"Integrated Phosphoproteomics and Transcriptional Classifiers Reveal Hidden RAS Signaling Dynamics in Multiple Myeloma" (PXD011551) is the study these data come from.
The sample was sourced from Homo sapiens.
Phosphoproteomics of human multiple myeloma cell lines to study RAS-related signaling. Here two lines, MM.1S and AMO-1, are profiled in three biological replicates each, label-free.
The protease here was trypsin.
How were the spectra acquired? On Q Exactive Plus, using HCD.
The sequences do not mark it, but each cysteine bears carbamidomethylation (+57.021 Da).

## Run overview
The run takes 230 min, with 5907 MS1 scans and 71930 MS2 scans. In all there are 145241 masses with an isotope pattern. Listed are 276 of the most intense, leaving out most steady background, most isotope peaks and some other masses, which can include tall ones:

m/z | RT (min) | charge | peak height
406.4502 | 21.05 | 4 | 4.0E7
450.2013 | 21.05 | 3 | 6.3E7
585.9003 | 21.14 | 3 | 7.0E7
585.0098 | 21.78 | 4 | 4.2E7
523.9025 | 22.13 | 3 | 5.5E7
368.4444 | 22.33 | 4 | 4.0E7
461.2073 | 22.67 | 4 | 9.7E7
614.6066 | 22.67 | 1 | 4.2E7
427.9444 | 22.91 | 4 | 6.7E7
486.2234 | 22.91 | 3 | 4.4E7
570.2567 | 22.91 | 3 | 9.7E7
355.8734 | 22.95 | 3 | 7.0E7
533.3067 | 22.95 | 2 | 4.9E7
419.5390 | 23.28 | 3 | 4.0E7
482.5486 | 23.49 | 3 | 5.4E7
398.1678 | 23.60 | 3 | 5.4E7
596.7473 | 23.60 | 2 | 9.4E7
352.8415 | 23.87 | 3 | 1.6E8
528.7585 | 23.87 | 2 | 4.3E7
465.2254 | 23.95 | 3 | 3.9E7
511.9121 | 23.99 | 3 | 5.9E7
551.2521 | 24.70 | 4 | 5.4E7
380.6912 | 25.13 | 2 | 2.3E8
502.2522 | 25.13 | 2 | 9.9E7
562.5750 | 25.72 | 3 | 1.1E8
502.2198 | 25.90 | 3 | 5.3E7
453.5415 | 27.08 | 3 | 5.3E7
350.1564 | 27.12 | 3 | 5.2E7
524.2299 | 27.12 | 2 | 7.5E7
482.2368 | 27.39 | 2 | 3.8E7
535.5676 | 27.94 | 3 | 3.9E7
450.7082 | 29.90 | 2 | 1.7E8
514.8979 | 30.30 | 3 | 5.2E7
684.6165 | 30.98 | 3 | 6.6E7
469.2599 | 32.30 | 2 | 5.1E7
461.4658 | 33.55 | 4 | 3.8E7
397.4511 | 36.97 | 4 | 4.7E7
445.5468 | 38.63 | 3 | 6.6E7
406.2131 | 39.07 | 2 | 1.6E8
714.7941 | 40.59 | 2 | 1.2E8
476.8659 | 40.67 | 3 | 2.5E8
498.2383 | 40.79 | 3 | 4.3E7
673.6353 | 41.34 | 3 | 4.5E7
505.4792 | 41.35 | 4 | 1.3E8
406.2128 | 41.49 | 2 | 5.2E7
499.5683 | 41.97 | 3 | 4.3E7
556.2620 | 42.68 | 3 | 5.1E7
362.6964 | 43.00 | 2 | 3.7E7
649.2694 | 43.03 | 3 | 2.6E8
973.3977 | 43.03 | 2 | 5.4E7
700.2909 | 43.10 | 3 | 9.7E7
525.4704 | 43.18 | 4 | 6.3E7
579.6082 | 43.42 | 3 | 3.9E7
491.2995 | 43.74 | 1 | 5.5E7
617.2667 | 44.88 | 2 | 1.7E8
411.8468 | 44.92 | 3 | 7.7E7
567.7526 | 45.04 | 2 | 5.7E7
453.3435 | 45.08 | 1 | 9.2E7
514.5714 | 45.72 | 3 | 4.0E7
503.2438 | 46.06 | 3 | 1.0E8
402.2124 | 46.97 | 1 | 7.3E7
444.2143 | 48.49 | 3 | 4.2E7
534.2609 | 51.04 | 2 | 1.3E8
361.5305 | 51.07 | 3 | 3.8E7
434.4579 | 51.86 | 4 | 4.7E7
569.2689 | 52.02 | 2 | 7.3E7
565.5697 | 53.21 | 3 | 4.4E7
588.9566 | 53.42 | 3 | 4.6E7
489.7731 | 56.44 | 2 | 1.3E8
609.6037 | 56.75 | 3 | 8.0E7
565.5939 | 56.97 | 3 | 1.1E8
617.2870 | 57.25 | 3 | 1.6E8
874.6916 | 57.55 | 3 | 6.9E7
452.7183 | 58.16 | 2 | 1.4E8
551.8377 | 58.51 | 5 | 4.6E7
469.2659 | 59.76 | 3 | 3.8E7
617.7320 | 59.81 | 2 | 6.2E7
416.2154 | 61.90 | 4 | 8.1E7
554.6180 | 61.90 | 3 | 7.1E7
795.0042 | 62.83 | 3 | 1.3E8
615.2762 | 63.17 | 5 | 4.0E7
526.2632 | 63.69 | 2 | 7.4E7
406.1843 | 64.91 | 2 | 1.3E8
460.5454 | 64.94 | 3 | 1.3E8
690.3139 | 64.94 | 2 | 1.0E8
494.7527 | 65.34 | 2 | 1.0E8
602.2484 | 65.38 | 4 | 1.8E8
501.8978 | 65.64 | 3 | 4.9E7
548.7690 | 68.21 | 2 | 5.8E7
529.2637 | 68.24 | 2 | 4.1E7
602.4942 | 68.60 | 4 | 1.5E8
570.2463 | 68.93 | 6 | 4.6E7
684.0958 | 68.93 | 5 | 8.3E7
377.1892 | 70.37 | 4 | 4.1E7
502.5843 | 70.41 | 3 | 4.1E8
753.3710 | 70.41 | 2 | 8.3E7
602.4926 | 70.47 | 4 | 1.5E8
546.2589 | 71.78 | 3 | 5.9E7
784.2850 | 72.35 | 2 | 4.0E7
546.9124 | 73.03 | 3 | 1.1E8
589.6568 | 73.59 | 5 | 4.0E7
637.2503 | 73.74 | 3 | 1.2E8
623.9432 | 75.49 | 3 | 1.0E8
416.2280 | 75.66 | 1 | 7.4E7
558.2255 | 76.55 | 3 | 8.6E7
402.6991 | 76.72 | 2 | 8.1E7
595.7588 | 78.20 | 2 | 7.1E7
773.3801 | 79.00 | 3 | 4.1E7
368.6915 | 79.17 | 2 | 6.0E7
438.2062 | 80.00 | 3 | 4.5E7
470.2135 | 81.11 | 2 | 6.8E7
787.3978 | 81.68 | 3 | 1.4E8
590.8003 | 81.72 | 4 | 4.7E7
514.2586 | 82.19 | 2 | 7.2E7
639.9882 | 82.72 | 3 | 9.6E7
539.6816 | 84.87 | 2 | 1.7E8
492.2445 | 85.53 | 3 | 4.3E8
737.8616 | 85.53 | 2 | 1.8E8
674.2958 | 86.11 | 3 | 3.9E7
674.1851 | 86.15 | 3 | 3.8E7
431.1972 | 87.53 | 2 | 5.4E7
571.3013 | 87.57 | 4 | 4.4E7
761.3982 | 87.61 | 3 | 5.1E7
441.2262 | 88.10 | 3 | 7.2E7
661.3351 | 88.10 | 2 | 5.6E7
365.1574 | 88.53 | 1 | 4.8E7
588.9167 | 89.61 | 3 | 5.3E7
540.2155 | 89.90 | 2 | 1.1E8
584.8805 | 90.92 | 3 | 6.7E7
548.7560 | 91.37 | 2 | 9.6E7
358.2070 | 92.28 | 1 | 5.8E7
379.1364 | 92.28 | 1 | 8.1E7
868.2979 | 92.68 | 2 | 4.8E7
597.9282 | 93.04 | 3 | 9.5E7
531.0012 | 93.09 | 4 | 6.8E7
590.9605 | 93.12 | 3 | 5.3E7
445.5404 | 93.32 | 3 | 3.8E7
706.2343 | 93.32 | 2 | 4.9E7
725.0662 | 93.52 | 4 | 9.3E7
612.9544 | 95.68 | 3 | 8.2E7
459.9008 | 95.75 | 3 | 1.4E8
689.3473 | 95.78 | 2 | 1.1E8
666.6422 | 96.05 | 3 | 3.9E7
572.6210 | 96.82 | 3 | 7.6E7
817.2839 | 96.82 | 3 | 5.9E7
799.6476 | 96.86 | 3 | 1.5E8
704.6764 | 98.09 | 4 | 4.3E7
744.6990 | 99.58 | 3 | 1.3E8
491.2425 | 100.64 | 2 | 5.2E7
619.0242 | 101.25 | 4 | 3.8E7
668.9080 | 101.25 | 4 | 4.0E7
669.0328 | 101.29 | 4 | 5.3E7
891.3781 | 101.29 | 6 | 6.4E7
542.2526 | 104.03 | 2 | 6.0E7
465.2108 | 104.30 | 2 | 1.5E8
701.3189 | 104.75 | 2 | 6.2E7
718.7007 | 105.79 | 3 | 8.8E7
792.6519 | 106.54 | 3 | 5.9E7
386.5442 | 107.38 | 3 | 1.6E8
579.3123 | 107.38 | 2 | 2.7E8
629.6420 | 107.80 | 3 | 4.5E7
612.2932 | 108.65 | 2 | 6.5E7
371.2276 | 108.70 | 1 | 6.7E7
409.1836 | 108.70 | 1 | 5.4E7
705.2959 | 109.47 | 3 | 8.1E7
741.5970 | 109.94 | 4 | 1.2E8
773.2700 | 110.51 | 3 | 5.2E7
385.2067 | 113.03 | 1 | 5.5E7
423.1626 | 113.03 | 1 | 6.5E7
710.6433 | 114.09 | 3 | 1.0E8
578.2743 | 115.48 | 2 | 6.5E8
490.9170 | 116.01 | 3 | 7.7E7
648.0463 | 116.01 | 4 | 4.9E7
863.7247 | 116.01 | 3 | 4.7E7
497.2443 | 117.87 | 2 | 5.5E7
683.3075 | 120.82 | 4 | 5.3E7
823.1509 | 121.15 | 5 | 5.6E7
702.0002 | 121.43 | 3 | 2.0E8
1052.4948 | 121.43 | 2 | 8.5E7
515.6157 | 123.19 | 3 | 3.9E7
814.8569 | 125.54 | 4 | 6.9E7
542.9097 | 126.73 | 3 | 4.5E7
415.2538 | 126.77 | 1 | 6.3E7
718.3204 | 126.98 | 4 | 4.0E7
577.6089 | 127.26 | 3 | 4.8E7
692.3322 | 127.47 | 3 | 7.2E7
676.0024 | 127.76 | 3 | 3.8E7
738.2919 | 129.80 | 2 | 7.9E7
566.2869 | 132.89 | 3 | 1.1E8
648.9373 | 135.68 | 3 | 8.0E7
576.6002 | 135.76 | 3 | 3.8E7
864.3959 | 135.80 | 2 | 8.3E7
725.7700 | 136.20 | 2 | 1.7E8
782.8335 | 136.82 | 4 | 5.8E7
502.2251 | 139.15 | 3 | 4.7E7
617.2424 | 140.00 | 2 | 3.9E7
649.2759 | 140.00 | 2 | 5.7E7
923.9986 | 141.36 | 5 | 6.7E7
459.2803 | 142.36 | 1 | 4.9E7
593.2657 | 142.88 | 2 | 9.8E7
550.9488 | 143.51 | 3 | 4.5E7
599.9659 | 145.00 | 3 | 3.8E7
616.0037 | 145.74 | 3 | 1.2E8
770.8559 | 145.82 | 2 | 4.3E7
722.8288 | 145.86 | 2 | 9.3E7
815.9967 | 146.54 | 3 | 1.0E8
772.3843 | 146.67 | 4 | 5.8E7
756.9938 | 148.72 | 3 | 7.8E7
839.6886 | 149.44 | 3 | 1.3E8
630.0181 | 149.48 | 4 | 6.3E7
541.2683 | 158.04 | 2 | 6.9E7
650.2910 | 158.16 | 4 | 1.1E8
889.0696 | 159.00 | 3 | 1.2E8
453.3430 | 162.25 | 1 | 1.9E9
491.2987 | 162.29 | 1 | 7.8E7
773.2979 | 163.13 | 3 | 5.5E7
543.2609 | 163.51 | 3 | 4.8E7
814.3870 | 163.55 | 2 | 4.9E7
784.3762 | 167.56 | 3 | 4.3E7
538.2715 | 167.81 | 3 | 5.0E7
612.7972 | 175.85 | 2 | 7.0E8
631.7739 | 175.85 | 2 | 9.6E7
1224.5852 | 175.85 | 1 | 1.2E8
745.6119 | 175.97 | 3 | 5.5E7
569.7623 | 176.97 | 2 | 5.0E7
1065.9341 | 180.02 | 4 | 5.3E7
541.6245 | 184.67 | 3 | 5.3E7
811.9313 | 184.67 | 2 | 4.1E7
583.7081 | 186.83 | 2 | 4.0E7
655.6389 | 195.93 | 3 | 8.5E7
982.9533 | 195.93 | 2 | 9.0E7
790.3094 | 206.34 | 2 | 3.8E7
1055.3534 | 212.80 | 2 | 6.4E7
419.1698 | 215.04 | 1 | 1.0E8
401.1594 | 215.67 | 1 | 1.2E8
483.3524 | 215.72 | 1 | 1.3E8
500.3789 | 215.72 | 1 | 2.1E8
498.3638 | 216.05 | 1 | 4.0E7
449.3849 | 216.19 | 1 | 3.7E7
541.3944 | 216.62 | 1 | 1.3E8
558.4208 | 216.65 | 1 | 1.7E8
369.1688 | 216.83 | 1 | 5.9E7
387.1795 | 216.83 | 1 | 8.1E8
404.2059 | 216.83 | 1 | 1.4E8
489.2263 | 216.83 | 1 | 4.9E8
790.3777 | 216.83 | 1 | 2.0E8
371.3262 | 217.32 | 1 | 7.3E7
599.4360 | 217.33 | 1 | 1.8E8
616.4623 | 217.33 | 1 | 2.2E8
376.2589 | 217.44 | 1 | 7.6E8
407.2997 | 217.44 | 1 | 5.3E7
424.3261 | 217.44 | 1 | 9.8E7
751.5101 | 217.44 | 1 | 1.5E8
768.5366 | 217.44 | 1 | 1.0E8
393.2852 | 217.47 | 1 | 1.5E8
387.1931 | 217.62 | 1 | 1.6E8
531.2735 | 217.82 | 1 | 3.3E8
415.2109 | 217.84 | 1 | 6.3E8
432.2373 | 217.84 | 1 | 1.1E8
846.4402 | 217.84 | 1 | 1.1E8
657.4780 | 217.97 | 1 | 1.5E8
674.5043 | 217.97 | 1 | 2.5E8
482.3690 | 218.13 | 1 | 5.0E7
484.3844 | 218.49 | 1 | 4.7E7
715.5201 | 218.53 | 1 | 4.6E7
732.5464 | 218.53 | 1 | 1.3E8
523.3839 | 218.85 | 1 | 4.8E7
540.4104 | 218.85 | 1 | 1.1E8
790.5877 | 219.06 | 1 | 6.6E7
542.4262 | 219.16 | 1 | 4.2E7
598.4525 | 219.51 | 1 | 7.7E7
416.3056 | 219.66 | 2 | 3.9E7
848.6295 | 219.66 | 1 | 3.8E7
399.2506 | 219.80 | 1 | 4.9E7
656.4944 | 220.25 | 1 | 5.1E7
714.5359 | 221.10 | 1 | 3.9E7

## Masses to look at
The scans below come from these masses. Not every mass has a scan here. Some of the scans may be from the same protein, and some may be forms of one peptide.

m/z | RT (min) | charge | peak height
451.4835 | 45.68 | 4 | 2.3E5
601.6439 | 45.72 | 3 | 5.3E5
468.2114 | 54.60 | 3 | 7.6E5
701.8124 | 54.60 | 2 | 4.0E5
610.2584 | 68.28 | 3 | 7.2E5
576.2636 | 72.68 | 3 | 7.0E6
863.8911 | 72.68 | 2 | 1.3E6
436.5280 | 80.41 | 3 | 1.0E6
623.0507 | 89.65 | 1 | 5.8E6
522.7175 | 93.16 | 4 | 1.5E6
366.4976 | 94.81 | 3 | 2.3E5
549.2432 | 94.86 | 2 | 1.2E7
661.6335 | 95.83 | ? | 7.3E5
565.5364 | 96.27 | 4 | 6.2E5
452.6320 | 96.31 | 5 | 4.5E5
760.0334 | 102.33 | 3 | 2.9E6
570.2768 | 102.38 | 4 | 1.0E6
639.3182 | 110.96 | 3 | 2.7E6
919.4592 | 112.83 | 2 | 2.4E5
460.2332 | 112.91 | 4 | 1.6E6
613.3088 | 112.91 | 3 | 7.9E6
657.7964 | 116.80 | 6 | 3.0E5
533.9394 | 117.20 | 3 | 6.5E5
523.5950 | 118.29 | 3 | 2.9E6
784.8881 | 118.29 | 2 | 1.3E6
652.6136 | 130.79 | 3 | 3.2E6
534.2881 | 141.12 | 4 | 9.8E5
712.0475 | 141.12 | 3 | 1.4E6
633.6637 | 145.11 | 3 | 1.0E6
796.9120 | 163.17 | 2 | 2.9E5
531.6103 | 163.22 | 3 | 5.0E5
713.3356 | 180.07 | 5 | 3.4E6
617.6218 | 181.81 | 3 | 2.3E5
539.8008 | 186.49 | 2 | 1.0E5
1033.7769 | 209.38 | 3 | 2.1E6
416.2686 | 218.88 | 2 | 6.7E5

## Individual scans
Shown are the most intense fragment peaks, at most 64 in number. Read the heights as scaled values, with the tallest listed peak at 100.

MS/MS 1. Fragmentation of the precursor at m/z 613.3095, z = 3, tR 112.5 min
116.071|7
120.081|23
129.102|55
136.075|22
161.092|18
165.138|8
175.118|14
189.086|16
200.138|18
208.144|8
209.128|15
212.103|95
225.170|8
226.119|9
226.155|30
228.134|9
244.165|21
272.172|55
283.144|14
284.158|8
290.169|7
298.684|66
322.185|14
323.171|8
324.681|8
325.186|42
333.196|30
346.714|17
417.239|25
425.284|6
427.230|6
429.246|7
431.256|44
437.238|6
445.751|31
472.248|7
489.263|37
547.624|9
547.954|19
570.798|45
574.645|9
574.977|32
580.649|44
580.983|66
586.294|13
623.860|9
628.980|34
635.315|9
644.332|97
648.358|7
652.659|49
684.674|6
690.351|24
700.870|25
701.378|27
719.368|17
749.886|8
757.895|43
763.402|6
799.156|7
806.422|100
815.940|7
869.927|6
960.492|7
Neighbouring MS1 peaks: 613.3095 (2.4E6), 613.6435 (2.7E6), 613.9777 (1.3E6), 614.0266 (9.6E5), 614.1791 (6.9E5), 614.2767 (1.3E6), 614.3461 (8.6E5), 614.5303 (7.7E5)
Ion assignments: imm. F at 120.081, imm. Y at 136.075, y1 at 175.118, int NI-CO at 200.138, b2-H2O at 208.144, b2-NH3 at 209.128, int PN at 212.103, int GPA at 226.119, b2 at 226.155, int NI at 228.134, y2 at 272.172, y5-NH3(2+) at 290.169, y5(2+) at 298.684, b3-H2O at 322.185, b3-NH3 at 323.171, int PNI at 325.186, y6-H3PO4(2+) at 333.196, y8-H3PO4(2+) at 417.239, y9-H3PO4(2+) at 445.751, y10-H3PO4(2+) at 489.263, y11-H3PO4(2+) at 570.798, p-H3PO4(3+) at 580.649, p-H3PO4(3+) iso1 at 580.983, int PNIFY at 635.315, y12-H3PO4(2+) at 644.332, y13-H3PO4(2+) at 700.870, y13-H3PO4(2+) iso1 at 701.378, y14-H3PO4(2+) at 757.895, b6 at 763.402, y15-H3PO4(2+) at 806.422
Candidate: KPNIFYSGPAS[Phospho]PARPR (confidence 99%)

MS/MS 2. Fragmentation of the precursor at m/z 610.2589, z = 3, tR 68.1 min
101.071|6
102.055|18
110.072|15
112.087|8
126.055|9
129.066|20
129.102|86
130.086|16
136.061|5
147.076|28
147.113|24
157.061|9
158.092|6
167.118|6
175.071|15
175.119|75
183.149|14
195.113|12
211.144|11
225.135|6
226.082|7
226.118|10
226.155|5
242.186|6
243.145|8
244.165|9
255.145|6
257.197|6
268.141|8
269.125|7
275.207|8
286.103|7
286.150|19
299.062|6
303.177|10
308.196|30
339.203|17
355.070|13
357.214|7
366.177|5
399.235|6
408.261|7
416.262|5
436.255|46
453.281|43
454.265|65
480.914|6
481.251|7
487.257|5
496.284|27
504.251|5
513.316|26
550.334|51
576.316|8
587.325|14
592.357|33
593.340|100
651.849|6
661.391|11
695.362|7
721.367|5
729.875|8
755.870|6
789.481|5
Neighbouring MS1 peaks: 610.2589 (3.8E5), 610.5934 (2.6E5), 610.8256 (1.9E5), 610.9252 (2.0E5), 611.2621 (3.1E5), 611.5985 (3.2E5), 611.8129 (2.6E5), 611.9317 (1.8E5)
Ion assignments: imm. E at 102.055, y1-H2O at 129.102, y1-NH3 at 130.086, a2 at 147.076, y1 at 147.113, b2-H2O at 157.061, b2 at 175.071, y2-H2O at 257.197, y2 at 275.207, y11-H3PO4(2+) at 587.325, y12-H3PO4(2+) at 651.849, y6 at 661.391, y13-H3PO4(2+) at 695.362, y7 at 789.481
Candidate: SSS[Phospho]SESLS[Phospho]DKGSELKK (confidence 30%); else SSS[Phospho]SES[Phospho]LSDKGSELKK (confidence 25%); else SS[Phospho]SSESLS[Phospho]DKGSELKK (confidence 5%); else SS[Phospho]SSES[Phospho]LSDKGSELKK (confidence 5%); else none of these (confidence 35%)

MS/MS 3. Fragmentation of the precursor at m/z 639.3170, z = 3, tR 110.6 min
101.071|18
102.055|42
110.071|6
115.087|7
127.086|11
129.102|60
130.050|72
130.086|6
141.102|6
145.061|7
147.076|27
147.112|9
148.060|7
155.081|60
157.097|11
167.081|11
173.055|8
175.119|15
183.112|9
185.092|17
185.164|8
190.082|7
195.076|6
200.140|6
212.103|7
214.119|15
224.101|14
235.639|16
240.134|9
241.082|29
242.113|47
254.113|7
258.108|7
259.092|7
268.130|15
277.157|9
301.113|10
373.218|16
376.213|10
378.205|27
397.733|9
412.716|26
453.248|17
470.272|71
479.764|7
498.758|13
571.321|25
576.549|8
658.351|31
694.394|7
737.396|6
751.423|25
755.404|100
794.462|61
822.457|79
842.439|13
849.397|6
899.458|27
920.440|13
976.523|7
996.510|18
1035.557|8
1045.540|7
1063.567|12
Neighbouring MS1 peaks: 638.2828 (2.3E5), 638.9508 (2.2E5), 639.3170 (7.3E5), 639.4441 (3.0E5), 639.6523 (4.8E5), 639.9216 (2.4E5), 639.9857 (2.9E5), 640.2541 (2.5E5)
Ion assignments: a2 at 115.087, int PG-CO at 127.086, int GV-CO at 129.102, int GS at 145.061, int PG at 155.081, int GV at 157.097, int SP-H2O at 167.081, y1 at 175.119, int SP at 185.092, b3-H3PO4 at 212.103, int GGV at 214.119, int PGS-H2O at 224.101, y4(2+) at 235.639, int PGS at 242.113, y5-H2O(2+) at 277.157, y3 at 373.218, b9-H3PO4(2+) at 376.213, y7(2+) at 378.205, y8-H2O(2+) at 412.716, y4-NH3 at 453.248, y4 at 470.272, y10(2+) at 498.758, y5 at 571.321, y6 at 658.351, b8-H3PO4 at 694.394, y7-H2O at 737.396, b9-H3PO4 at 751.423, y7 at 755.404, b10-H3PO4 at 822.457, y8 at 842.439, b9 at 849.397, y9 at 899.458, b10 at 920.440, b12-H3PO4 at 976.523, y10 at 996.510, b13-H3PO4 at 1063.567
Candidate: AAS[Phospho]LRGGVGAPGSPSTPPTR (confidence 99%)

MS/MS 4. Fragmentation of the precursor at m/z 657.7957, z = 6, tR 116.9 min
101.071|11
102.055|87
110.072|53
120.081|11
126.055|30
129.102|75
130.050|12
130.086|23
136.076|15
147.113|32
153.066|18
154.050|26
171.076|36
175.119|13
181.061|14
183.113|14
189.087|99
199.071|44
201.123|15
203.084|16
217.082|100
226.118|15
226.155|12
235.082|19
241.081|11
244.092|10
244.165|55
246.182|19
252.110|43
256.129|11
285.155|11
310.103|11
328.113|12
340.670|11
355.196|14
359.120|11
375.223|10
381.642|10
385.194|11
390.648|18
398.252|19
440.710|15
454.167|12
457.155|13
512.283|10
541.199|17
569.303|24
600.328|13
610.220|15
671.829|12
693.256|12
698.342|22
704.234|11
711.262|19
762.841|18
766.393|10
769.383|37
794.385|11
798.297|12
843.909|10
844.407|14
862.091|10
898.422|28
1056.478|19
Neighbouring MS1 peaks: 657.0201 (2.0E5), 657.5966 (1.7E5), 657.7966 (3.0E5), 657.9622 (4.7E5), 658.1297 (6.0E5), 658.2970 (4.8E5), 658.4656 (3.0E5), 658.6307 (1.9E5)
Ion assignments: imm. E at 102.055, imm. H at 110.072, y1-H2O at 129.102, y1-NH3 at 130.086, y1 at 147.113, b2-NH3 at 235.082, y2 at 246.182, b2 at 252.110, y5(2+) at 285.155, y6-H2O(2+) at 340.670, y3 at 375.223, y7(2+) at 385.194, y8-H2O(2+) at 440.710, b4 at 454.167, int PDED at 457.155, y4 at 512.283, b5 at 541.199, y5 at 569.303, b6-H3PO4 at 610.220, y6 at 698.342, b7-H3PO4 at 711.262, y14(2+) at 762.841, y7 at 769.383, b8-H3PO4 at 798.297, y8 at 898.422
Candidate: NHSDSS[Phospho]TSESEVSSVSPLKNKHPDEDAVEAEGHEVK (confidence 20%); else NHSDSSTSESEVSSVS[Phospho]PLKNKHPDEDAVEAEGHEVK (confidence 20%); else NHSDSSTSES[Phospho]EVSSVSPLKNKHPDEDAVEAEGHEVK (confidence 15%); else NHSDSSTS[Phospho]ESEVSSVSPLKNKHPDEDAVEAEGHEVK (confidence 10%); else none of these (confidence 35%)

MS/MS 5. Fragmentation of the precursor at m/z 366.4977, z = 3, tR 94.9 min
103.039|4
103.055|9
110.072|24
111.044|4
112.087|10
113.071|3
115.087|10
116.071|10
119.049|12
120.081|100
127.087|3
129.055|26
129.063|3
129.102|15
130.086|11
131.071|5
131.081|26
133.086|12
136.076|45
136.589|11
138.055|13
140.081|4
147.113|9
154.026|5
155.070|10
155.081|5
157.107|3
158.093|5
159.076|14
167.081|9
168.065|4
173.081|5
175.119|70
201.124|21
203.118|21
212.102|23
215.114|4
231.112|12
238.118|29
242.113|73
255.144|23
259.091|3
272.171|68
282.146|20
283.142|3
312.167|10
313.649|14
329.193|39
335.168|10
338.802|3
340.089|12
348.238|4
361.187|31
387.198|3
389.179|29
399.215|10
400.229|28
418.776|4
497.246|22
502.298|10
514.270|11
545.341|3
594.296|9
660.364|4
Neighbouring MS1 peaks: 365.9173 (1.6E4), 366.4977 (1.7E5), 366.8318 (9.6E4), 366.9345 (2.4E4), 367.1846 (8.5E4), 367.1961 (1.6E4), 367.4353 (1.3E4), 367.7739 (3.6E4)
Ion assignments: imm. R-NH3 at 112.087, imm. F at 120.081, int GP-CO at 127.087, a2 at 131.081, y2(2+) at 136.589, int GP at 155.081, y1-H2O at 157.107, y1-NH3 at 158.093, b2 at 159.076, y1 at 175.119, int PN at 212.102, b3-H3PO4 at 242.113, y2-NH3 at 255.144, y2 at 272.171, y3-NH3 at 312.167, y3 at 329.193, b3 at 340.089, b4-H3PO4 at 389.179, y4 at 400.229, y5-NH3 at 497.246, y5 at 514.270, y6-NH3 at 594.296
Candidate: SAT[Phospho]FPNAGPR (confidence 85%); else S[Phospho]ATFPNAGPR (confidence 15%)

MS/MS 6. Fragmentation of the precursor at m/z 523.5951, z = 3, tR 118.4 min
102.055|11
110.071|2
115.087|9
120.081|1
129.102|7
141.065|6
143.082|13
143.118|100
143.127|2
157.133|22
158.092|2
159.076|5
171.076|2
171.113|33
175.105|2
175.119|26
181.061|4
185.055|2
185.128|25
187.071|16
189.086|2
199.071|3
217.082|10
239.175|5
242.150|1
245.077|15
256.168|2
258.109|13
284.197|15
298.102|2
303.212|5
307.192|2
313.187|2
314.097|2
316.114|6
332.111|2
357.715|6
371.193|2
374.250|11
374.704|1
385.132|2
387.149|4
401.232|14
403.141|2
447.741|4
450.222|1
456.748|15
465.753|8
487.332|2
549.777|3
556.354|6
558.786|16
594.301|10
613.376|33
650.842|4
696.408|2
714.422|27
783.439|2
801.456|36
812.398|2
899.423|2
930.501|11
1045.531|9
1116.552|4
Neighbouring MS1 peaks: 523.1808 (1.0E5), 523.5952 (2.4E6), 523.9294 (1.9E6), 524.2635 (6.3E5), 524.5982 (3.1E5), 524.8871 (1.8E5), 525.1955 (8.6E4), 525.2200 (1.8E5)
Ion assignments: imm. E at 102.055, int AA-CO at 115.087, int TG-H2O at 141.065, int AA at 143.082, a2 at 143.118, int LA-CO at 157.133, y1-NH3 at 158.092, int TG at 159.076, int ST-H2O at 171.076, b2 at 171.113, y1 at 175.119, int LA at 185.128, int AD at 187.071, int ST at 189.086, int ES-H2O at 199.071, int ES at 217.082, int DE at 245.077, int AAD at 258.109, b3 at 284.197, int ADE-H2O at 298.102, y2 at 303.212, y6-H3PO4(2+) at 307.192, int DES-H2O at 314.097, int ADE at 316.114, int DES at 332.111, y7-H3PO4(2+) at 357.715, int LAAD at 371.193, y3 at 374.250, int AADE at 387.149, y8-H3PO4(2+) at 401.232, y8(2+) at 450.222, y9-H3PO4(2+) at 465.753, y4 at 487.332, y5-H3PO4 at 556.354, y11-H3PO4(2+) at 558.786, y12-H3PO4(2+) at 594.301, y6-H3PO4 at 613.376, y13-H3PO4(2+) at 650.842, y7-H3PO4 at 714.422, y8-H3PO4 at 801.456, y7 at 812.398, y8 at 899.423, y9-H3PO4 at 930.501, y10-H3PO4 at 1045.531, y11-H3PO4 at 1116.552
Candidate: GILAADESTGS[Phospho]IAKR (confidence 99%)

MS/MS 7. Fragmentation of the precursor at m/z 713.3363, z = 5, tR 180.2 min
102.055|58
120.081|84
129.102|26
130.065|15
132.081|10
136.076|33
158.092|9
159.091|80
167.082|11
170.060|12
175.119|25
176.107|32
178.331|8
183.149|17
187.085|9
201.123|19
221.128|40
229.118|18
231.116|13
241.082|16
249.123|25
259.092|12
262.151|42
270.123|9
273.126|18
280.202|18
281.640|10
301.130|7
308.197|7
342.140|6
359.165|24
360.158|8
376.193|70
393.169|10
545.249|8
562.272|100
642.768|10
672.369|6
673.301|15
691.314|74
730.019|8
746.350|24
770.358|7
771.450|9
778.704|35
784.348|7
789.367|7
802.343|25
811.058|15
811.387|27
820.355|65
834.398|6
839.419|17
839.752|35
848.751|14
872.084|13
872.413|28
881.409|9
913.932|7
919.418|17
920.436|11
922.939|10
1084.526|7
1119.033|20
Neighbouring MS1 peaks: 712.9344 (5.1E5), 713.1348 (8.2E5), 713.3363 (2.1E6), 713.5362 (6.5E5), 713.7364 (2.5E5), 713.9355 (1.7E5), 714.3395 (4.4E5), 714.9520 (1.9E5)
Ion assignments: none
Candidate: no reliable match

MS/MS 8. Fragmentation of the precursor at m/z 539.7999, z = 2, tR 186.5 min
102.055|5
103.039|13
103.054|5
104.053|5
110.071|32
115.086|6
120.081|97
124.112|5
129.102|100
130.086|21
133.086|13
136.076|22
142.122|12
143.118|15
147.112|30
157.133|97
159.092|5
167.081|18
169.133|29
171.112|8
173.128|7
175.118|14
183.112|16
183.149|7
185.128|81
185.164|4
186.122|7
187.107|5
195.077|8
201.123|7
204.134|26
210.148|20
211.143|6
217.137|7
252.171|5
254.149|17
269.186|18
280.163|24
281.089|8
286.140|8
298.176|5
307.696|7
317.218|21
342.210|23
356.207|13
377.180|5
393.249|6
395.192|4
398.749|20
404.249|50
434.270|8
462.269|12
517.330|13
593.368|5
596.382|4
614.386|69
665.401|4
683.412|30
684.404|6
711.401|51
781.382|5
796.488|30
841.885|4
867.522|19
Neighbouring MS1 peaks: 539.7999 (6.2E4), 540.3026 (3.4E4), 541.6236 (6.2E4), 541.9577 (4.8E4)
Ion assignments: y1-H2O at 129.102, y1-NH3 at 130.086, int LG-CO at 143.118, y1 at 147.112, a2 at 157.133, int LG at 171.112, int LS-CO at 173.128, int LS-H2O at 183.112, int PL-CO at 183.149, b2 at 185.128, y2-H2O at 186.122, y2-NH3 at 187.107, int LS at 201.123, y2 at 204.134, int PL at 211.143, int PLS-H2O at 280.163, int LS[Phospho] at 281.089, int PLS at 298.176, y6(2+) at 307.696, y3 at 317.218, y7-H3PO4(2+) at 342.210, y8-H3PO4(2+) at 398.749, y4 at 404.249, y9-H3PO4(2+) at 434.270, y5 at 517.330, y6 at 614.386, y7-H3PO4 at 683.412, y7 at 781.382, y8-H3PO4 at 796.488, y9-H3PO4 at 867.522
Candidate: LALS[Phospho]PLSLGK (confidence 99%)

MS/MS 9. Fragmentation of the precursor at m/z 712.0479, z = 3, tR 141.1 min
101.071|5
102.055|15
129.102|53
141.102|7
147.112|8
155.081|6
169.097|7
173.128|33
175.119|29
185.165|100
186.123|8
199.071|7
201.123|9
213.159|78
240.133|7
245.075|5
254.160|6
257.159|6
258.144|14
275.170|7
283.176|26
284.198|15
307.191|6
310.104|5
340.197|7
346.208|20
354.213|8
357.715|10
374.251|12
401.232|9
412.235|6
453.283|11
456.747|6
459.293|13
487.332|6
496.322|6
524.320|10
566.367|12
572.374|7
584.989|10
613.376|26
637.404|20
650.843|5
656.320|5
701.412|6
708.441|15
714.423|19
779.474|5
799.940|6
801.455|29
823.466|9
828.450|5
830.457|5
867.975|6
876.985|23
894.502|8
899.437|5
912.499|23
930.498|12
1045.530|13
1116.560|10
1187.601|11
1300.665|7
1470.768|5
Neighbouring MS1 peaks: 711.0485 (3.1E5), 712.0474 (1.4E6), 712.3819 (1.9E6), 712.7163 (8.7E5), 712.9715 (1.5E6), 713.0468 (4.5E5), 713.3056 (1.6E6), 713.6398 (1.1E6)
Relative to scan 6, this peptide measures about 565.36 Da heavier. Shared peaks include that scan's y1, y3, y4 and y8.
Ion assignments: imm. E at 102.055, int AP-CO at 141.102, int PG at 155.081, int AP at 169.097, y1 at 175.119, a2 at 185.165, int GK at 186.123, b2 at 213.159, int DE at 245.075, b6-NH3(2+) at 275.170, int PGK at 283.176, b3 at 284.198, y6-H3PO4(2+) at 307.191, int PGKG at 340.197, int APGK at 354.213, y7-H3PO4(2+) at 357.715, y3 at 374.251, y8-H3PO4(2+) at 401.232, int PGKGI at 453.283, y4 at 487.332, b11(2+) at 496.322, b6 at 566.367, y6-H3PO4 at 613.376, y13-H3PO4(2+) at 650.843, y7-H3PO4 at 714.423, y16-H3PO4(2+) at 799.940, y8-H3PO4 at 801.455, y17-H3PO4(2+) at 828.450, y18-H3PO4(2+) at 876.985, y8 at 899.437, y19-H3PO4(2+) at 912.499, y9-H3PO4 at 930.498, y10-H3PO4 at 1045.530, y11-H3PO4 at 1116.560, y12-H3PO4 at 1187.601
Candidate: IVAPGKGILAADESTGS[Phospho]IAKR (confidence 98%)

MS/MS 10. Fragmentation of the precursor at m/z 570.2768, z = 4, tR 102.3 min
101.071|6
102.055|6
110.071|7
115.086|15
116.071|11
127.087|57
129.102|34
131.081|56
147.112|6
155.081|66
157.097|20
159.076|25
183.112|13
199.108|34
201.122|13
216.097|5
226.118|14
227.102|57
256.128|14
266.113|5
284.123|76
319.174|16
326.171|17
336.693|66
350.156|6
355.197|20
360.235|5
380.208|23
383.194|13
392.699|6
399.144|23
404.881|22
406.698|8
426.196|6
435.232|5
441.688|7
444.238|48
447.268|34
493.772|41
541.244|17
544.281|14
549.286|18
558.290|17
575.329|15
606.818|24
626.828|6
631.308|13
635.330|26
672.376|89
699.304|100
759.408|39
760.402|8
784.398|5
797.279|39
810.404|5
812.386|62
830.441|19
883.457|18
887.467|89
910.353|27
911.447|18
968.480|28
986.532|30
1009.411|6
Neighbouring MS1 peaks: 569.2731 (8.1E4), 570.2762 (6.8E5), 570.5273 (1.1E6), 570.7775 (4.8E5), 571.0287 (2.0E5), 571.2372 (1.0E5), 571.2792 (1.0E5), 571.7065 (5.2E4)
Ion assignments: imm. Q at 101.071, imm. E at 102.055, int GP-CO at 127.087, y1-H2O at 129.102, a2 at 131.081, y1 at 147.112, int GP at 155.081, int VG at 157.097, b2 at 159.076, int PE-CO at 199.108, int QS at 216.097, int PQ at 226.118, int PE at 227.102, int ASP at 256.128, int GPE-H2O at 266.113, int GPE at 284.123, int PEV at 326.171, y6(2+) at 336.693, b7-H3PO4(2+) at 350.156, y3 at 360.235, y7(2+) at 380.208, int VGPE at 383.194, b7(2+) at 399.144, y12(3+) at 404.881, b8-H3PO4(2+) at 406.698, y9-H2O(2+) at 435.232, y9(2+) at 444.238, y4 at 447.268, y10(2+) at 493.772, y11-H2O(2+) at 549.286, y11(2+) at 558.290, y5 at 575.329, y12(2+) at 606.818, y13(2+) at 635.330, y6 at 672.376, b7-H3PO4 at 699.304, y7 at 759.408, b7 at 797.279, b8-H3PO4 at 812.386, y8 at 830.441, y9 at 887.467, b9-H3PO4 at 911.447, b10-H3PO4 at 968.480, y10 at 986.532
Candidate: SAAS[Phospho]REDLVGPEVGASPQSGRK (confidence 90%); else S[Phospho]AASREDLVGPEVGASPQSGRK (confidence 10%)

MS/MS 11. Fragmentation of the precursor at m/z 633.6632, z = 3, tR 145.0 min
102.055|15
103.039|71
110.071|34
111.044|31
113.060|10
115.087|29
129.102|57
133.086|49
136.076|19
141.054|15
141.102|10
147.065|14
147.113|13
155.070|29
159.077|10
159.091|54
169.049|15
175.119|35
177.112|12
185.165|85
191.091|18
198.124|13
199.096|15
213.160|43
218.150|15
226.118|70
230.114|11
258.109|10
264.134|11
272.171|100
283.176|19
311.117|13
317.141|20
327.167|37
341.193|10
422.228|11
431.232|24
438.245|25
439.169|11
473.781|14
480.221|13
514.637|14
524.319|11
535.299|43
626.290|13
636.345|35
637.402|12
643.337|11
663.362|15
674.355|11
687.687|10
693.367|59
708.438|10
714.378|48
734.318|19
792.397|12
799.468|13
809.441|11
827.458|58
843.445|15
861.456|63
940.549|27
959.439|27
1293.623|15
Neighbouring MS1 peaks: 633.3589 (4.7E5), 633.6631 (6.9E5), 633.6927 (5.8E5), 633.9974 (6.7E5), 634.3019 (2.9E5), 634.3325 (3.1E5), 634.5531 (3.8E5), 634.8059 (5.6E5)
Ion assignments: imm. E at 102.055, y1 at 175.119, b2-H2O at 198.124, int AEG at 258.109, y2 at 272.171, y5(2+) at 317.141, int PQT at 327.167, y3-H3PO4 at 341.193, y8-H3PO4(2+) at 431.232, y4-H3PO4 at 438.245, y3 at 439.169, y8(2+) at 480.221, y5-H3PO4 at 535.299, y6-H3PO4 at 636.345, b7 at 643.337, b8 at 714.378, y6 at 734.318, a9 at 799.468, b9 at 827.458, y8-H3PO4 at 861.456, b10 at 940.549, y8 at 959.439
Candidate: KSVAAEGALLPQTPPS[Phospho]PR (confidence 99%)

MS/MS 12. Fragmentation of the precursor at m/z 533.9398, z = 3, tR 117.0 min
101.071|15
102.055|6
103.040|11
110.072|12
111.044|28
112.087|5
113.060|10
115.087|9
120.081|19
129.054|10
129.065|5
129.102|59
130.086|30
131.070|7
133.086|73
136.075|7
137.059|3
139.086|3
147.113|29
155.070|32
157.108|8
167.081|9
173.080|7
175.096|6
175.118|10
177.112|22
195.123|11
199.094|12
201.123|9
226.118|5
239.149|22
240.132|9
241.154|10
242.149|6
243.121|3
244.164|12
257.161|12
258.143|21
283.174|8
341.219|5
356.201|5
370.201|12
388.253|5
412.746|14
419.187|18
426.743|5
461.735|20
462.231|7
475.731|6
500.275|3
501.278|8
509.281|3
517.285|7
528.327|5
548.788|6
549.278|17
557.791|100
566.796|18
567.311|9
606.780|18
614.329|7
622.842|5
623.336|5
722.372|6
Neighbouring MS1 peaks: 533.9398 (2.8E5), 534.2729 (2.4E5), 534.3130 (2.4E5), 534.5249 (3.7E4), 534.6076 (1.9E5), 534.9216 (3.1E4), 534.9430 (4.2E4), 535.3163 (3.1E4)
Ion assignments: imm. Q at 101.071, imm. R-NH3 at 112.087, imm. F at 120.081, y1-H2O at 129.102, y1-NH3 at 130.086, y1 at 147.113, b2(2+) at 157.108, b4-H3PO4(2+) at 241.154, y2-H2O at 257.161, y2-NH3 at 258.143, b7-H3PO4(2+) at 370.201, y3 at 388.253, b7(2+) at 419.187, b8-H3PO4(2+) at 426.743, b8(2+) at 475.731, b9-H3PO4(2+) at 500.275, p-H3PO4(3+) at 501.278, b10-H3PO4(2+) at 557.791, b10(2+) at 606.780, b11-H3PO4(2+) at 614.329
Candidate: RRVS[Phospho]SNGIFDLQK (confidence 80%); else RRVSS[Phospho]NGIFDLQK (confidence 15%)

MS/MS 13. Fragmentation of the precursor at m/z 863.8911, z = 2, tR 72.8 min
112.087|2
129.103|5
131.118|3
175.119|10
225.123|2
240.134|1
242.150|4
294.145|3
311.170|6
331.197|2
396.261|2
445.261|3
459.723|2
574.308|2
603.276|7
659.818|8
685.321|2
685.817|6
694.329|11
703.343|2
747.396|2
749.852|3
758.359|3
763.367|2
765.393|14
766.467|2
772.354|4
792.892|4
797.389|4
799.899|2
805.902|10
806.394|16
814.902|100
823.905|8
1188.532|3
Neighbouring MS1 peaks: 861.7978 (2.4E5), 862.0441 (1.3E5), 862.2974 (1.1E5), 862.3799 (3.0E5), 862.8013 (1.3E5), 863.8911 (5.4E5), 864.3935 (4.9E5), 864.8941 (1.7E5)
Ion assignments: imm. R-NH3 at 112.087, y1 at 175.119, b2-NH3 at 225.123, b2 at 242.150, b3-H3PO4 at 311.170, y3 at 445.261, y7(2+) at 459.723, y4 at 574.308, y10(2+) at 603.276, y11(2+) at 659.818, y12-H3PO4(2+) at 694.329, y5 at 703.343, y13-H3PO4(2+) at 758.359, p-H3PO4(2+) at 814.902, y10-NH3 at 1188.532
Candidate: LQS[Phospho]IGTENTEENRR (confidence 99%)

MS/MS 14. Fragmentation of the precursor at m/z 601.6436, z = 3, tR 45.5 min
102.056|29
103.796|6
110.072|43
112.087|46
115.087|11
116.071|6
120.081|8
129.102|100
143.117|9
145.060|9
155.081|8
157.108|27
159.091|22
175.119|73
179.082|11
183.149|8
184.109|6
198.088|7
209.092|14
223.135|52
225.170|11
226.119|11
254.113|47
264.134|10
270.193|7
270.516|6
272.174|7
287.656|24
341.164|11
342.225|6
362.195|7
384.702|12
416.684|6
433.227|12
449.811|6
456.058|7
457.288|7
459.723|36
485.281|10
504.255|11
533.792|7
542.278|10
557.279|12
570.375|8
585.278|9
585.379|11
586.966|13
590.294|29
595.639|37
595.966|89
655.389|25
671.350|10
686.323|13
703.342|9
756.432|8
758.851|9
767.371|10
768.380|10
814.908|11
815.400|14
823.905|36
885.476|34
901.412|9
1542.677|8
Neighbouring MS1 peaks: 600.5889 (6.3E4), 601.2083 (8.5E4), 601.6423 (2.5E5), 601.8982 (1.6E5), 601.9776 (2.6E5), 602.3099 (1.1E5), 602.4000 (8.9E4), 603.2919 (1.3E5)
Relative to scan 13, this peptide measures about 76.14 Da heavier. Shared peaks include that scan's y1, y5 and y7(2+).
Ion assignments: imm. E at 102.056, imm. R-NH3 at 112.087, y1-H2O at 157.108, y1 at 175.119, y3(2+) at 223.135, b2 at 270.193, y4(2+) at 287.656, a4 at 457.288, y7(2+) at 459.723, b4 at 485.281, b10-NH3(2+) at 542.278, y4-NH3 at 557.279, p-H2O(3+) at 595.639, p-NH3(3+) at 595.966, b6 at 655.389, y5-NH3 at 686.323, y5 at 703.342, b7 at 756.432, y13-NH3(2+) at 758.851, y13(2+) at 767.371, b14(2+) at 814.908, y14-NH3(2+) at 815.400, y14(2+) at 823.905, b8 at 885.476, y7-NH3 at 901.412
Candidate: RLQSIGTENTEENRR (confidence 99%)

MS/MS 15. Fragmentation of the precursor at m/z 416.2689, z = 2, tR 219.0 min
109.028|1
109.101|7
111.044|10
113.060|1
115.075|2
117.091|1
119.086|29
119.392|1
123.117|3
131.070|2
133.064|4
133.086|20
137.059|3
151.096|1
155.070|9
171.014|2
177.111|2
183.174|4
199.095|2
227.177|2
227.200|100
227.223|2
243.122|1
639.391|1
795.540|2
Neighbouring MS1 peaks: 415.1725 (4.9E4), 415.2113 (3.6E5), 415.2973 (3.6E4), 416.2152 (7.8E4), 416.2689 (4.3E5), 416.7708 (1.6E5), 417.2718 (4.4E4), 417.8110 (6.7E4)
Ion assignments: none
Candidate: none found

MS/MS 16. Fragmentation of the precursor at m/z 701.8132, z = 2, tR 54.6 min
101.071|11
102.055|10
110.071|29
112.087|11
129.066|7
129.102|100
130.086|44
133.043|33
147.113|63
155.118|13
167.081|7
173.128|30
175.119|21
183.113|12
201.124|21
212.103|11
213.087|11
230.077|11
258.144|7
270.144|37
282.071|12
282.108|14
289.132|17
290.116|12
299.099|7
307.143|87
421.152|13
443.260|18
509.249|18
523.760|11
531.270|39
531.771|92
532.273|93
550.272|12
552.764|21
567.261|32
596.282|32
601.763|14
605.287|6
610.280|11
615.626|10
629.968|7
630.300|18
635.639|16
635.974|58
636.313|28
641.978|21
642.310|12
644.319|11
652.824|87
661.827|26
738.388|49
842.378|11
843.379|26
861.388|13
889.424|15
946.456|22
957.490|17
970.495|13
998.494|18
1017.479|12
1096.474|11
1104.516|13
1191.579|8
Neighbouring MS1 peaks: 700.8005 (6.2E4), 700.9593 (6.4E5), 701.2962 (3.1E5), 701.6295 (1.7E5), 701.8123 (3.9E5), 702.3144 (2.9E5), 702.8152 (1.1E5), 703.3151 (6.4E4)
Ion assignments: int AG-CO at 101.071, imm. R-NH3 at 112.087, int AG at 129.066, y1-H2O at 129.102, y1-NH3 at 130.086, imm. C(cam) at 133.043, y1 at 147.113, a2 at 173.128, b2-H2O at 183.113, b2 at 201.124, b3-H2O at 270.144, y2-H2O at 289.132, y2-NH3 at 290.116, y2 at 307.143, int PYC at 421.152, y9-H3PO4(2+) at 509.249, y10-H3PO4(2+) at 552.764, y4 at 567.261, y11-H3PO4(2+) at 596.282, y10(2+) at 601.763, p-H3PO4(2+) at 652.824, b8-H3PO4 at 738.388, y7-H3PO4 at 889.424, y8-H3PO4 at 946.456, b10-H3PO4 at 998.494, b10 at 1096.474, y10-H3PO4 at 1104.516
Candidate: LSSAGPRS[Phospho]PYCK (confidence 99%)

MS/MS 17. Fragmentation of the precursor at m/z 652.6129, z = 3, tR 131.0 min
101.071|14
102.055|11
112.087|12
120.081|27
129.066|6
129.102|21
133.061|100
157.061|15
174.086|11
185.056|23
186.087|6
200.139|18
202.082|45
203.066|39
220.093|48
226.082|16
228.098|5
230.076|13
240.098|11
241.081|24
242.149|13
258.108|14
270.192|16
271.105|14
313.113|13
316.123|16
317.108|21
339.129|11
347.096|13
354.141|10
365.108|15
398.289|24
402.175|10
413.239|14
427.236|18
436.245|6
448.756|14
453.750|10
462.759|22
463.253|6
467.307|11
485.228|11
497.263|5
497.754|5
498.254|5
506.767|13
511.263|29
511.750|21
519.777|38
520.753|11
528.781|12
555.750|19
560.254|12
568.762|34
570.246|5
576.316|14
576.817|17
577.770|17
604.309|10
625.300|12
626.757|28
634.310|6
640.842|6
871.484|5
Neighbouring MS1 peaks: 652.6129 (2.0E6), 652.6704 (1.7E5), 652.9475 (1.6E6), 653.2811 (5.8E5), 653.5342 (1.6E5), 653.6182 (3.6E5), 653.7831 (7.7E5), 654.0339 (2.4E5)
Ion assignments: imm. Q at 101.071, imm. E at 102.055, imm. R-NH3 at 112.087, imm. F at 120.081, y1 at 133.061, y2-H2O at 202.082, y2-NH3 at 203.066, y2 at 220.093, b2 at 270.192, y3-H2O at 316.123, y3-NH3 at 317.108, b3 at 398.289, b4-H3PO4 at 467.307, b8-H3PO4(2+) at 485.228, b9-H3PO4(2+) at 520.753, b10-H3PO4(2+) at 577.770, b10(2+) at 626.757, b5-H2O at 634.310
Candidate: RLKS[Phospho]STS[Phospho]FANIQENSN (confidence 30%); else RLKSS[Phospho]TS[Phospho]FANIQENSN (confidence 25%); else RLKSST[Phospho]S[Phospho]FANIQENSN (confidence 15%); else RLKS[Phospho]ST[Phospho]SFANIQENSN (confidence 10%); else none of these (confidence 20%)

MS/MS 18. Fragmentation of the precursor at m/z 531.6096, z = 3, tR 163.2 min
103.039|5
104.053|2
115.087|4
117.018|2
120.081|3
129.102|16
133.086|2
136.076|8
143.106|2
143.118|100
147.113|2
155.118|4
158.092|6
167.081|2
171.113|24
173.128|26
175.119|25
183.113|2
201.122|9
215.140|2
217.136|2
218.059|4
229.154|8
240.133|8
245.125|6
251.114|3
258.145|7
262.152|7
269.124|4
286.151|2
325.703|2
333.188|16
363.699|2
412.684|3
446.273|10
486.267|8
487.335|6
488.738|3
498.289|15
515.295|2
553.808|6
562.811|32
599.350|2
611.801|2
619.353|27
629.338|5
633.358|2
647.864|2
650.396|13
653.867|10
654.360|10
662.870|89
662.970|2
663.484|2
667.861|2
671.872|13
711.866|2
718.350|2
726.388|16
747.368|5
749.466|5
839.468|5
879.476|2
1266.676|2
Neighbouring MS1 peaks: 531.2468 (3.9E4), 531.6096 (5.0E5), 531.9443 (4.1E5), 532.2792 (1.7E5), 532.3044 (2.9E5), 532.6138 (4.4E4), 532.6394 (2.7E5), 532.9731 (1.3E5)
Ion assignments: a2 at 143.118, y1-NH3 at 158.092, b2 at 171.113, int LS-CO at 173.128, y1 at 175.119, int LS-H2O at 183.113, int LS at 201.122, b3-H2O at 240.133, y2-NH3 at 245.125, b3 at 258.145, y2 at 262.152, int ER at 286.151, y3 at 333.188, y7-H3PO4(2+) at 363.699, y7(2+) at 412.684, y4 at 446.273, int SLER at 486.267, y9-H3PO4(2+) at 498.289, y5-H3PO4 at 515.295, y10-H3PO4(2+) at 562.811, y10(2+) at 611.801, y11-H3PO4(2+) at 619.353, y6-H3PO4 at 629.338, y12-H3PO4(2+) at 662.870, y12(2+) at 711.866, y7-H3PO4 at 726.388, y8-H3PO4 at 839.468
Candidate: GLSLERLPNS[Phospho]IASR (confidence 99%)

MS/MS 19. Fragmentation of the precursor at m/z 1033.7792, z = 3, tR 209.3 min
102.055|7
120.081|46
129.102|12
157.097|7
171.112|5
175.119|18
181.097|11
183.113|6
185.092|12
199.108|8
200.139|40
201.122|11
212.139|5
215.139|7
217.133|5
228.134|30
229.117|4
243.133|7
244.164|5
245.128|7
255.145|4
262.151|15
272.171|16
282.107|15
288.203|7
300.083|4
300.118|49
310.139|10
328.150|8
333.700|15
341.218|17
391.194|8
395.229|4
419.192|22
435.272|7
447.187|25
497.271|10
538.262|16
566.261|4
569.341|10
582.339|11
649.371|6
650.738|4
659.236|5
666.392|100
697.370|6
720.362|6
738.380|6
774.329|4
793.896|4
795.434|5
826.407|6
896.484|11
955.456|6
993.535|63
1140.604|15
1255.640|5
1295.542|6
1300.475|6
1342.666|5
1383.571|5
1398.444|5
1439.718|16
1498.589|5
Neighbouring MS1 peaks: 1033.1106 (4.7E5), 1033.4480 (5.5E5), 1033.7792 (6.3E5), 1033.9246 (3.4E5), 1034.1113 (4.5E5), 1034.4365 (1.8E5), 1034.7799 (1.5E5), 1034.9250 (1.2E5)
Ion assignments: imm. E at 102.055, imm. F at 120.081, y1 at 175.119, y2-NH3 at 245.128, y2 at 262.151, y3 at 391.194, y4 at 538.262, y6-H2O at 720.362, y6 at 738.380, y11-H3PO4 at 1295.542, y24(2+) at 1383.571
Candidate: YGLLANTEDPTEMASLDS[Phospho]DEETVFESR (confidence 55%); else YGLLANTEDPTEMASLDSDEET[Phospho]VFESR (confidence 20%); else YGLLANTEDPTEMAS[Phospho]LDSDEETVFESR (confidence 10%); else none of these (confidence 15%)

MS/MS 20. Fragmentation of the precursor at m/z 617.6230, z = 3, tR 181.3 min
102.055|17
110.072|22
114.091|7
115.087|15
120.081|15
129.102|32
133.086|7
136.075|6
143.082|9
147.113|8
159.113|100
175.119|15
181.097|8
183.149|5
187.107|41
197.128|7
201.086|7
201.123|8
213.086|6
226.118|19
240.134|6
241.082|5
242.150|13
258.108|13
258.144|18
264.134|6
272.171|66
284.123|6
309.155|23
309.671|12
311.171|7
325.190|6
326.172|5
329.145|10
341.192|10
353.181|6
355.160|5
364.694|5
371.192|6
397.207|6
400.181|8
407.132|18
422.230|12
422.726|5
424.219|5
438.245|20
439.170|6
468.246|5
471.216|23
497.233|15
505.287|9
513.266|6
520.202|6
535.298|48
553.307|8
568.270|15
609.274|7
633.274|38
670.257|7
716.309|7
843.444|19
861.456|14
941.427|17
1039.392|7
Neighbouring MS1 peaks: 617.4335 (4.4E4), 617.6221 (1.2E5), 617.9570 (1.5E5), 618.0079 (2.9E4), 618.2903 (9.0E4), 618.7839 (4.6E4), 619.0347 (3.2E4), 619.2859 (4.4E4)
Relative to scan 11, this peptide measures about 48.12 Da lighter. The peaks in common include scan 11's y1, y2 and y3.
Ion assignments: imm. E at 102.055, int AA-CO at 115.087, int AA at 143.082, a2 at 159.113, y1 at 175.119, b2 at 187.107, int AE at 201.086, int PQ at 226.118, b3-H2O at 240.134, int VAA at 242.150, int AEG at 258.108, b3 at 258.144, y2 at 272.171, b4-H2O at 311.171, int AAEG at 329.145, y3-H3PO4 at 341.192, int VAAE at 371.192, int PQT[Phospho] at 407.132, y4-H3PO4 at 438.245, y3 at 439.170, y8-H3PO4(2+) at 471.216, b6-H2O at 497.233, y8(2+) at 520.202, y5-H3PO4 at 535.298, b7-H2O at 568.270, y5 at 633.274, y6-H3PO4 at 716.309, y8-H3PO4 at 941.427, y8 at 1039.392
Candidate: SVAAEGALLPQT[Phospho]PPS[Phospho]PR (confidence 99%)

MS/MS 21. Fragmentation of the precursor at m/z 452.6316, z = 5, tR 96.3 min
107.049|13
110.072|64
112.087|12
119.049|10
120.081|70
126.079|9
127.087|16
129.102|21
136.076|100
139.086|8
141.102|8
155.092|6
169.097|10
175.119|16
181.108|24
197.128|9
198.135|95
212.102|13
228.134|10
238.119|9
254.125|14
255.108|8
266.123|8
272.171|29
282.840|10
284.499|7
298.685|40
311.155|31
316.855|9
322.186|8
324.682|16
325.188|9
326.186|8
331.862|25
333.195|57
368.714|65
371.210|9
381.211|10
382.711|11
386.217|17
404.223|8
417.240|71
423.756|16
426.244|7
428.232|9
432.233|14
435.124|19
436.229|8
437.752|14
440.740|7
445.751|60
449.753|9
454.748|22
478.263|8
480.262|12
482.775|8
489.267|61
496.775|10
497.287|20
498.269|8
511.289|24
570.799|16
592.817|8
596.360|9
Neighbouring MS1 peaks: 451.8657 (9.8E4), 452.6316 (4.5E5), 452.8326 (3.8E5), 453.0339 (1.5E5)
Relative to scan 1, this peptide measures about 421.21 Da heavier. Shared peaks include that scan's y1, y2 and y5(2+).
Ion assignments: imm. H at 110.072, imm. R-NH3 at 112.087, imm. F at 120.081, imm. Y at 136.076, int PA-CO at 141.102, int PA at 169.097, y1 at 175.119, int PN at 212.102, int NI at 228.134, b2 at 266.123, y2 at 272.171, y5(2+) at 298.685, y8(3+) at 311.155, int PNI at 325.188, y6-H3PO4(2+) at 333.195, y7-H3PO4(2+) at 368.714, b6(2+) at 381.211, y8-H3PO4(2+) at 417.240, b7(2+) at 437.752, y9-H3PO4(2+) at 445.751, y10-H3PO4(2+) at 489.267, b8(2+) at 511.289, y11-H3PO4(2+) at 570.799, b9(2+) at 592.817, y5 at 596.360
Candidate: HQRKPNIFYSGPAS[Phospho]PARPR (confidence 98%)

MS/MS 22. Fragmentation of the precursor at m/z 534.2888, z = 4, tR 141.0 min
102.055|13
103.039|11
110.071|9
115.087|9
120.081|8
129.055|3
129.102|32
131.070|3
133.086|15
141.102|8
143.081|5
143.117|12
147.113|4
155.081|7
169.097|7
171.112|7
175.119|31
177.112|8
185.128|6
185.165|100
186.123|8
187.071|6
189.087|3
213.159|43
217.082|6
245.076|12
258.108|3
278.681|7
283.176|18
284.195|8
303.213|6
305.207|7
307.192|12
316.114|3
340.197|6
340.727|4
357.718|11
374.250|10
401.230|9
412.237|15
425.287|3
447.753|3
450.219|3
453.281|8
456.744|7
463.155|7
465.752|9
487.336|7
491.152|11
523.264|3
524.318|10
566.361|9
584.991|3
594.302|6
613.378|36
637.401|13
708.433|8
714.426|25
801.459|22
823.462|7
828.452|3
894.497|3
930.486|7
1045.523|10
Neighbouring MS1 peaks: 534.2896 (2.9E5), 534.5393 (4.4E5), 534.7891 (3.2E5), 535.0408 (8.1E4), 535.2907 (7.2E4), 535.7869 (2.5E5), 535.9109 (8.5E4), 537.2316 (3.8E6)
The same neutral mass as scan 9, at another charge and at about the same time. Recurring here: scan 9's b2, b3, b6, y1, y3 and y4.
Ion assignments: imm. E at 102.055, int AA-CO at 115.087, int AP-CO at 141.102, int AA at 143.081, int VA-CO at 143.117, int PG at 155.081, int AP at 169.097, int VA at 171.112, y1 at 175.119, int LA at 185.128, a2 at 185.165, int GK at 186.123, int AD at 187.071, int ST at 189.087, b2 at 213.159, int ES at 217.082, int DE at 245.076, int AAD at 258.108, y5-H3PO4(2+) at 278.681, int PGK at 283.176, b3 at 284.195, y2 at 303.213, y6-H3PO4(2+) at 307.192, int ADE at 316.114, int PGKG at 340.197, y7-H3PO4(2+) at 357.718, y3 at 374.250, y8-H3PO4(2+) at 401.230, y8(2+) at 450.219, int PGKGI at 453.281, y9-H3PO4(2+) at 465.752, y4 at 487.336, y10-H3PO4(2+) at 523.264, b6 at 566.361, y12-H3PO4(2+) at 594.302, y6-H3PO4 at 613.378, y7-H3PO4 at 714.426, y8-H3PO4 at 801.459, y17-H3PO4(2+) at 828.452, y10-H3PO4 at 1045.523
Candidate: IVAPGKGILAADESTGS[Phospho]IAKR (confidence 99%)

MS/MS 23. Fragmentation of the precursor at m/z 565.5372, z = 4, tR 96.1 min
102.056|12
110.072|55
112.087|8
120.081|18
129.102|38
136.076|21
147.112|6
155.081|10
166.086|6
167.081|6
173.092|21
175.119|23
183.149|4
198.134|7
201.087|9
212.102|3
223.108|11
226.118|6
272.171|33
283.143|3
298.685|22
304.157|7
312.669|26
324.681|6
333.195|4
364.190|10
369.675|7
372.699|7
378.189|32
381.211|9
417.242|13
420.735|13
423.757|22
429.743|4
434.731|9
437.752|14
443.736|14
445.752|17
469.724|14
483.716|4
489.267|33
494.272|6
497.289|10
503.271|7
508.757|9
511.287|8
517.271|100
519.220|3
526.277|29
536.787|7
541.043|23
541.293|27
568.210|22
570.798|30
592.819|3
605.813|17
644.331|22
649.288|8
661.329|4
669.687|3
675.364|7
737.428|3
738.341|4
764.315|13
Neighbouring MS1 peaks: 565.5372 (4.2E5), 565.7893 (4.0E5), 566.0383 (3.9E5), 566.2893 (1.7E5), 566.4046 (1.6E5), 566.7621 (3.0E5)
Same neutral mass as scan 21, in a different charge state and at about the same time. Shared peaks include that scan's b6(2+), b7(2+), b8(2+), b9(2+), y1, y2 and y5(2+).
Ion assignments: imm. H at 110.072, imm. R-NH3 at 112.087, imm. F at 120.081, imm. Y at 136.076, y1 at 175.119, int GPA at 226.118, y2 at 272.171, y5(2+) at 298.685, y6-H3PO4(2+) at 333.195, b6-NH3(2+) at 372.699, b6(2+) at 381.211, y8-H3PO4(2+) at 417.242, b7(2+) at 437.752, y9-H3PO4(2+) at 445.752, y10-H3PO4(2+) at 489.267, b8(2+) at 511.287, p-H3PO4(4+) at 541.043, p-H3PO4(4+) iso1 at 541.293, y11-H3PO4(2+) at 570.798, b9(2+) at 592.819, y12-H3PO4(2+) at 644.331
Candidate: HQRKPNIFYSGPAS[Phospho]PARPR (confidence 99%)

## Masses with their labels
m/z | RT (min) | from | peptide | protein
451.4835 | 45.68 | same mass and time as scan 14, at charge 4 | RLQSIGTENTEENRR | ALDOA
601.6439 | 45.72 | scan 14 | RLQSIGTENTEENRR | ALDOA
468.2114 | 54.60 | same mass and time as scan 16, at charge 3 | LSSAGPRS[Phospho]PYCK | ATAD2
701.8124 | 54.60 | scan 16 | LSSAGPRS[Phospho]PYCK | ATAD2
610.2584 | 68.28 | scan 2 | SSS[Phospho]SESLS[Phospho]DKGSELKK (only a guess) | RALGPS2, if the peptide is right
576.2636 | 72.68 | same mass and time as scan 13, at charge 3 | LQS[Phospho]IGTENTEENRR | ALDOA
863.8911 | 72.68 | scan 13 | LQS[Phospho]IGTENTEENRR | ALDOA
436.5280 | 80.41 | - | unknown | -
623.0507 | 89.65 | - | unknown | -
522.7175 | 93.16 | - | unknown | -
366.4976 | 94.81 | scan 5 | SAT[Phospho]FPNAGPR (site uncertain) | RALGPS2
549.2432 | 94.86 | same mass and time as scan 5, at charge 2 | SAT[Phospho]FPNAGPR (site uncertain) | RALGPS2
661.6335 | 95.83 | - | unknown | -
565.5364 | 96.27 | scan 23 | HQRKPNIFYSGPAS[Phospho]PARPR | ATAD2
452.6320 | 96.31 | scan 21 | HQRKPNIFYSGPAS[Phospho]PARPR | ATAD2
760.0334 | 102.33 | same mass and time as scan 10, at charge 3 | SAAS[Phospho]REDLVGPEVGASPQSGRK (site uncertain) | RALGPS2
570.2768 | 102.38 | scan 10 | SAAS[Phospho]REDLVGPEVGASPQSGRK (site uncertain) | RALGPS2
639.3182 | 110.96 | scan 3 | AAS[Phospho]LRGGVGAPGSPSTPPTR | PPM1H
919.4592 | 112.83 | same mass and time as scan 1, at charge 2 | KPNIFYSGPAS[Phospho]PARPR | ATAD2
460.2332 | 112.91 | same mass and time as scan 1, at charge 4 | KPNIFYSGPAS[Phospho]PARPR | ATAD2
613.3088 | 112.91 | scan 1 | KPNIFYSGPAS[Phospho]PARPR | ATAD2
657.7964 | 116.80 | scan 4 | NHSDSS[Phospho]TSESEVSSVSPLKNKHPDEDAVEAEGHEVK (only a guess) | PPP4R2, if the peptide is right
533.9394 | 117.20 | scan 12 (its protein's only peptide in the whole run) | RRVS[Phospho]SNGIFDLQK (site uncertain) | MCTP2 (rests on one peptide)
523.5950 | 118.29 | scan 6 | GILAADESTGS[Phospho]IAKR | ALDOA
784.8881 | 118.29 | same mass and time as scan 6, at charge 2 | GILAADESTGS[Phospho]IAKR | ALDOA
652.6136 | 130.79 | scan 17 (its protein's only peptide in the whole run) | RLKS[Phospho]STS[Phospho]FANIQENSN (site uncertain) | OSTM1 (rests on one peptide)
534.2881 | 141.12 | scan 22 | IVAPGKGILAADESTGS[Phospho]IAKR | ALDOA
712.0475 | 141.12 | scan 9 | IVAPGKGILAADESTGS[Phospho]IAKR | ALDOA
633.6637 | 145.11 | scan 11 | KSVAAEGALLPQTPPS[Phospho]PR | RALGPS2
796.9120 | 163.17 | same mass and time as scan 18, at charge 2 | GLSLERLPNS[Phospho]IASR | TTC7A
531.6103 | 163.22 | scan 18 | GLSLERLPNS[Phospho]IASR | TTC7A
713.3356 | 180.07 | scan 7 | unknown | -
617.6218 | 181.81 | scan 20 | SVAAEGALLPQT[Phospho]PPS[Phospho]PR | RALGPS2
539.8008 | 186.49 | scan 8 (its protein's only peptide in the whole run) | LALS[Phospho]PLSLGK | CENPF (rests on one peptide)
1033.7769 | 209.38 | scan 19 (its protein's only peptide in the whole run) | YGLLANTEDPTEMASLDS[Phospho]DEETVFESR (site uncertain) | FAM174C (rests on one peptide)
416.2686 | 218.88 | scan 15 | unknown | -

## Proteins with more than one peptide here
- Scans 1, 16, 21 and 23: 3 peptides of ATPase family AAA domain-containing protein 2 (ATAD2, Q6PL18). These scans cover residues 314-332 and 335-346 of its 1390 residues.
- Scans 5, 10, 11 and 20: 4 peptides of Ras-specific guanine nucleotide-releasing factor RalGPS2 (RALGPS2, Q86X27). These scans cover residues 293-331 and 359-368 of its 583 residues. Scan 2 may belong here too.
- Scans 6, 9, 13, 14 and 22: 4 peptides of Fructose-bisphosphate aldolase A (ALDOA, P04075). These scans cover residues 23-57 of its 364 residues.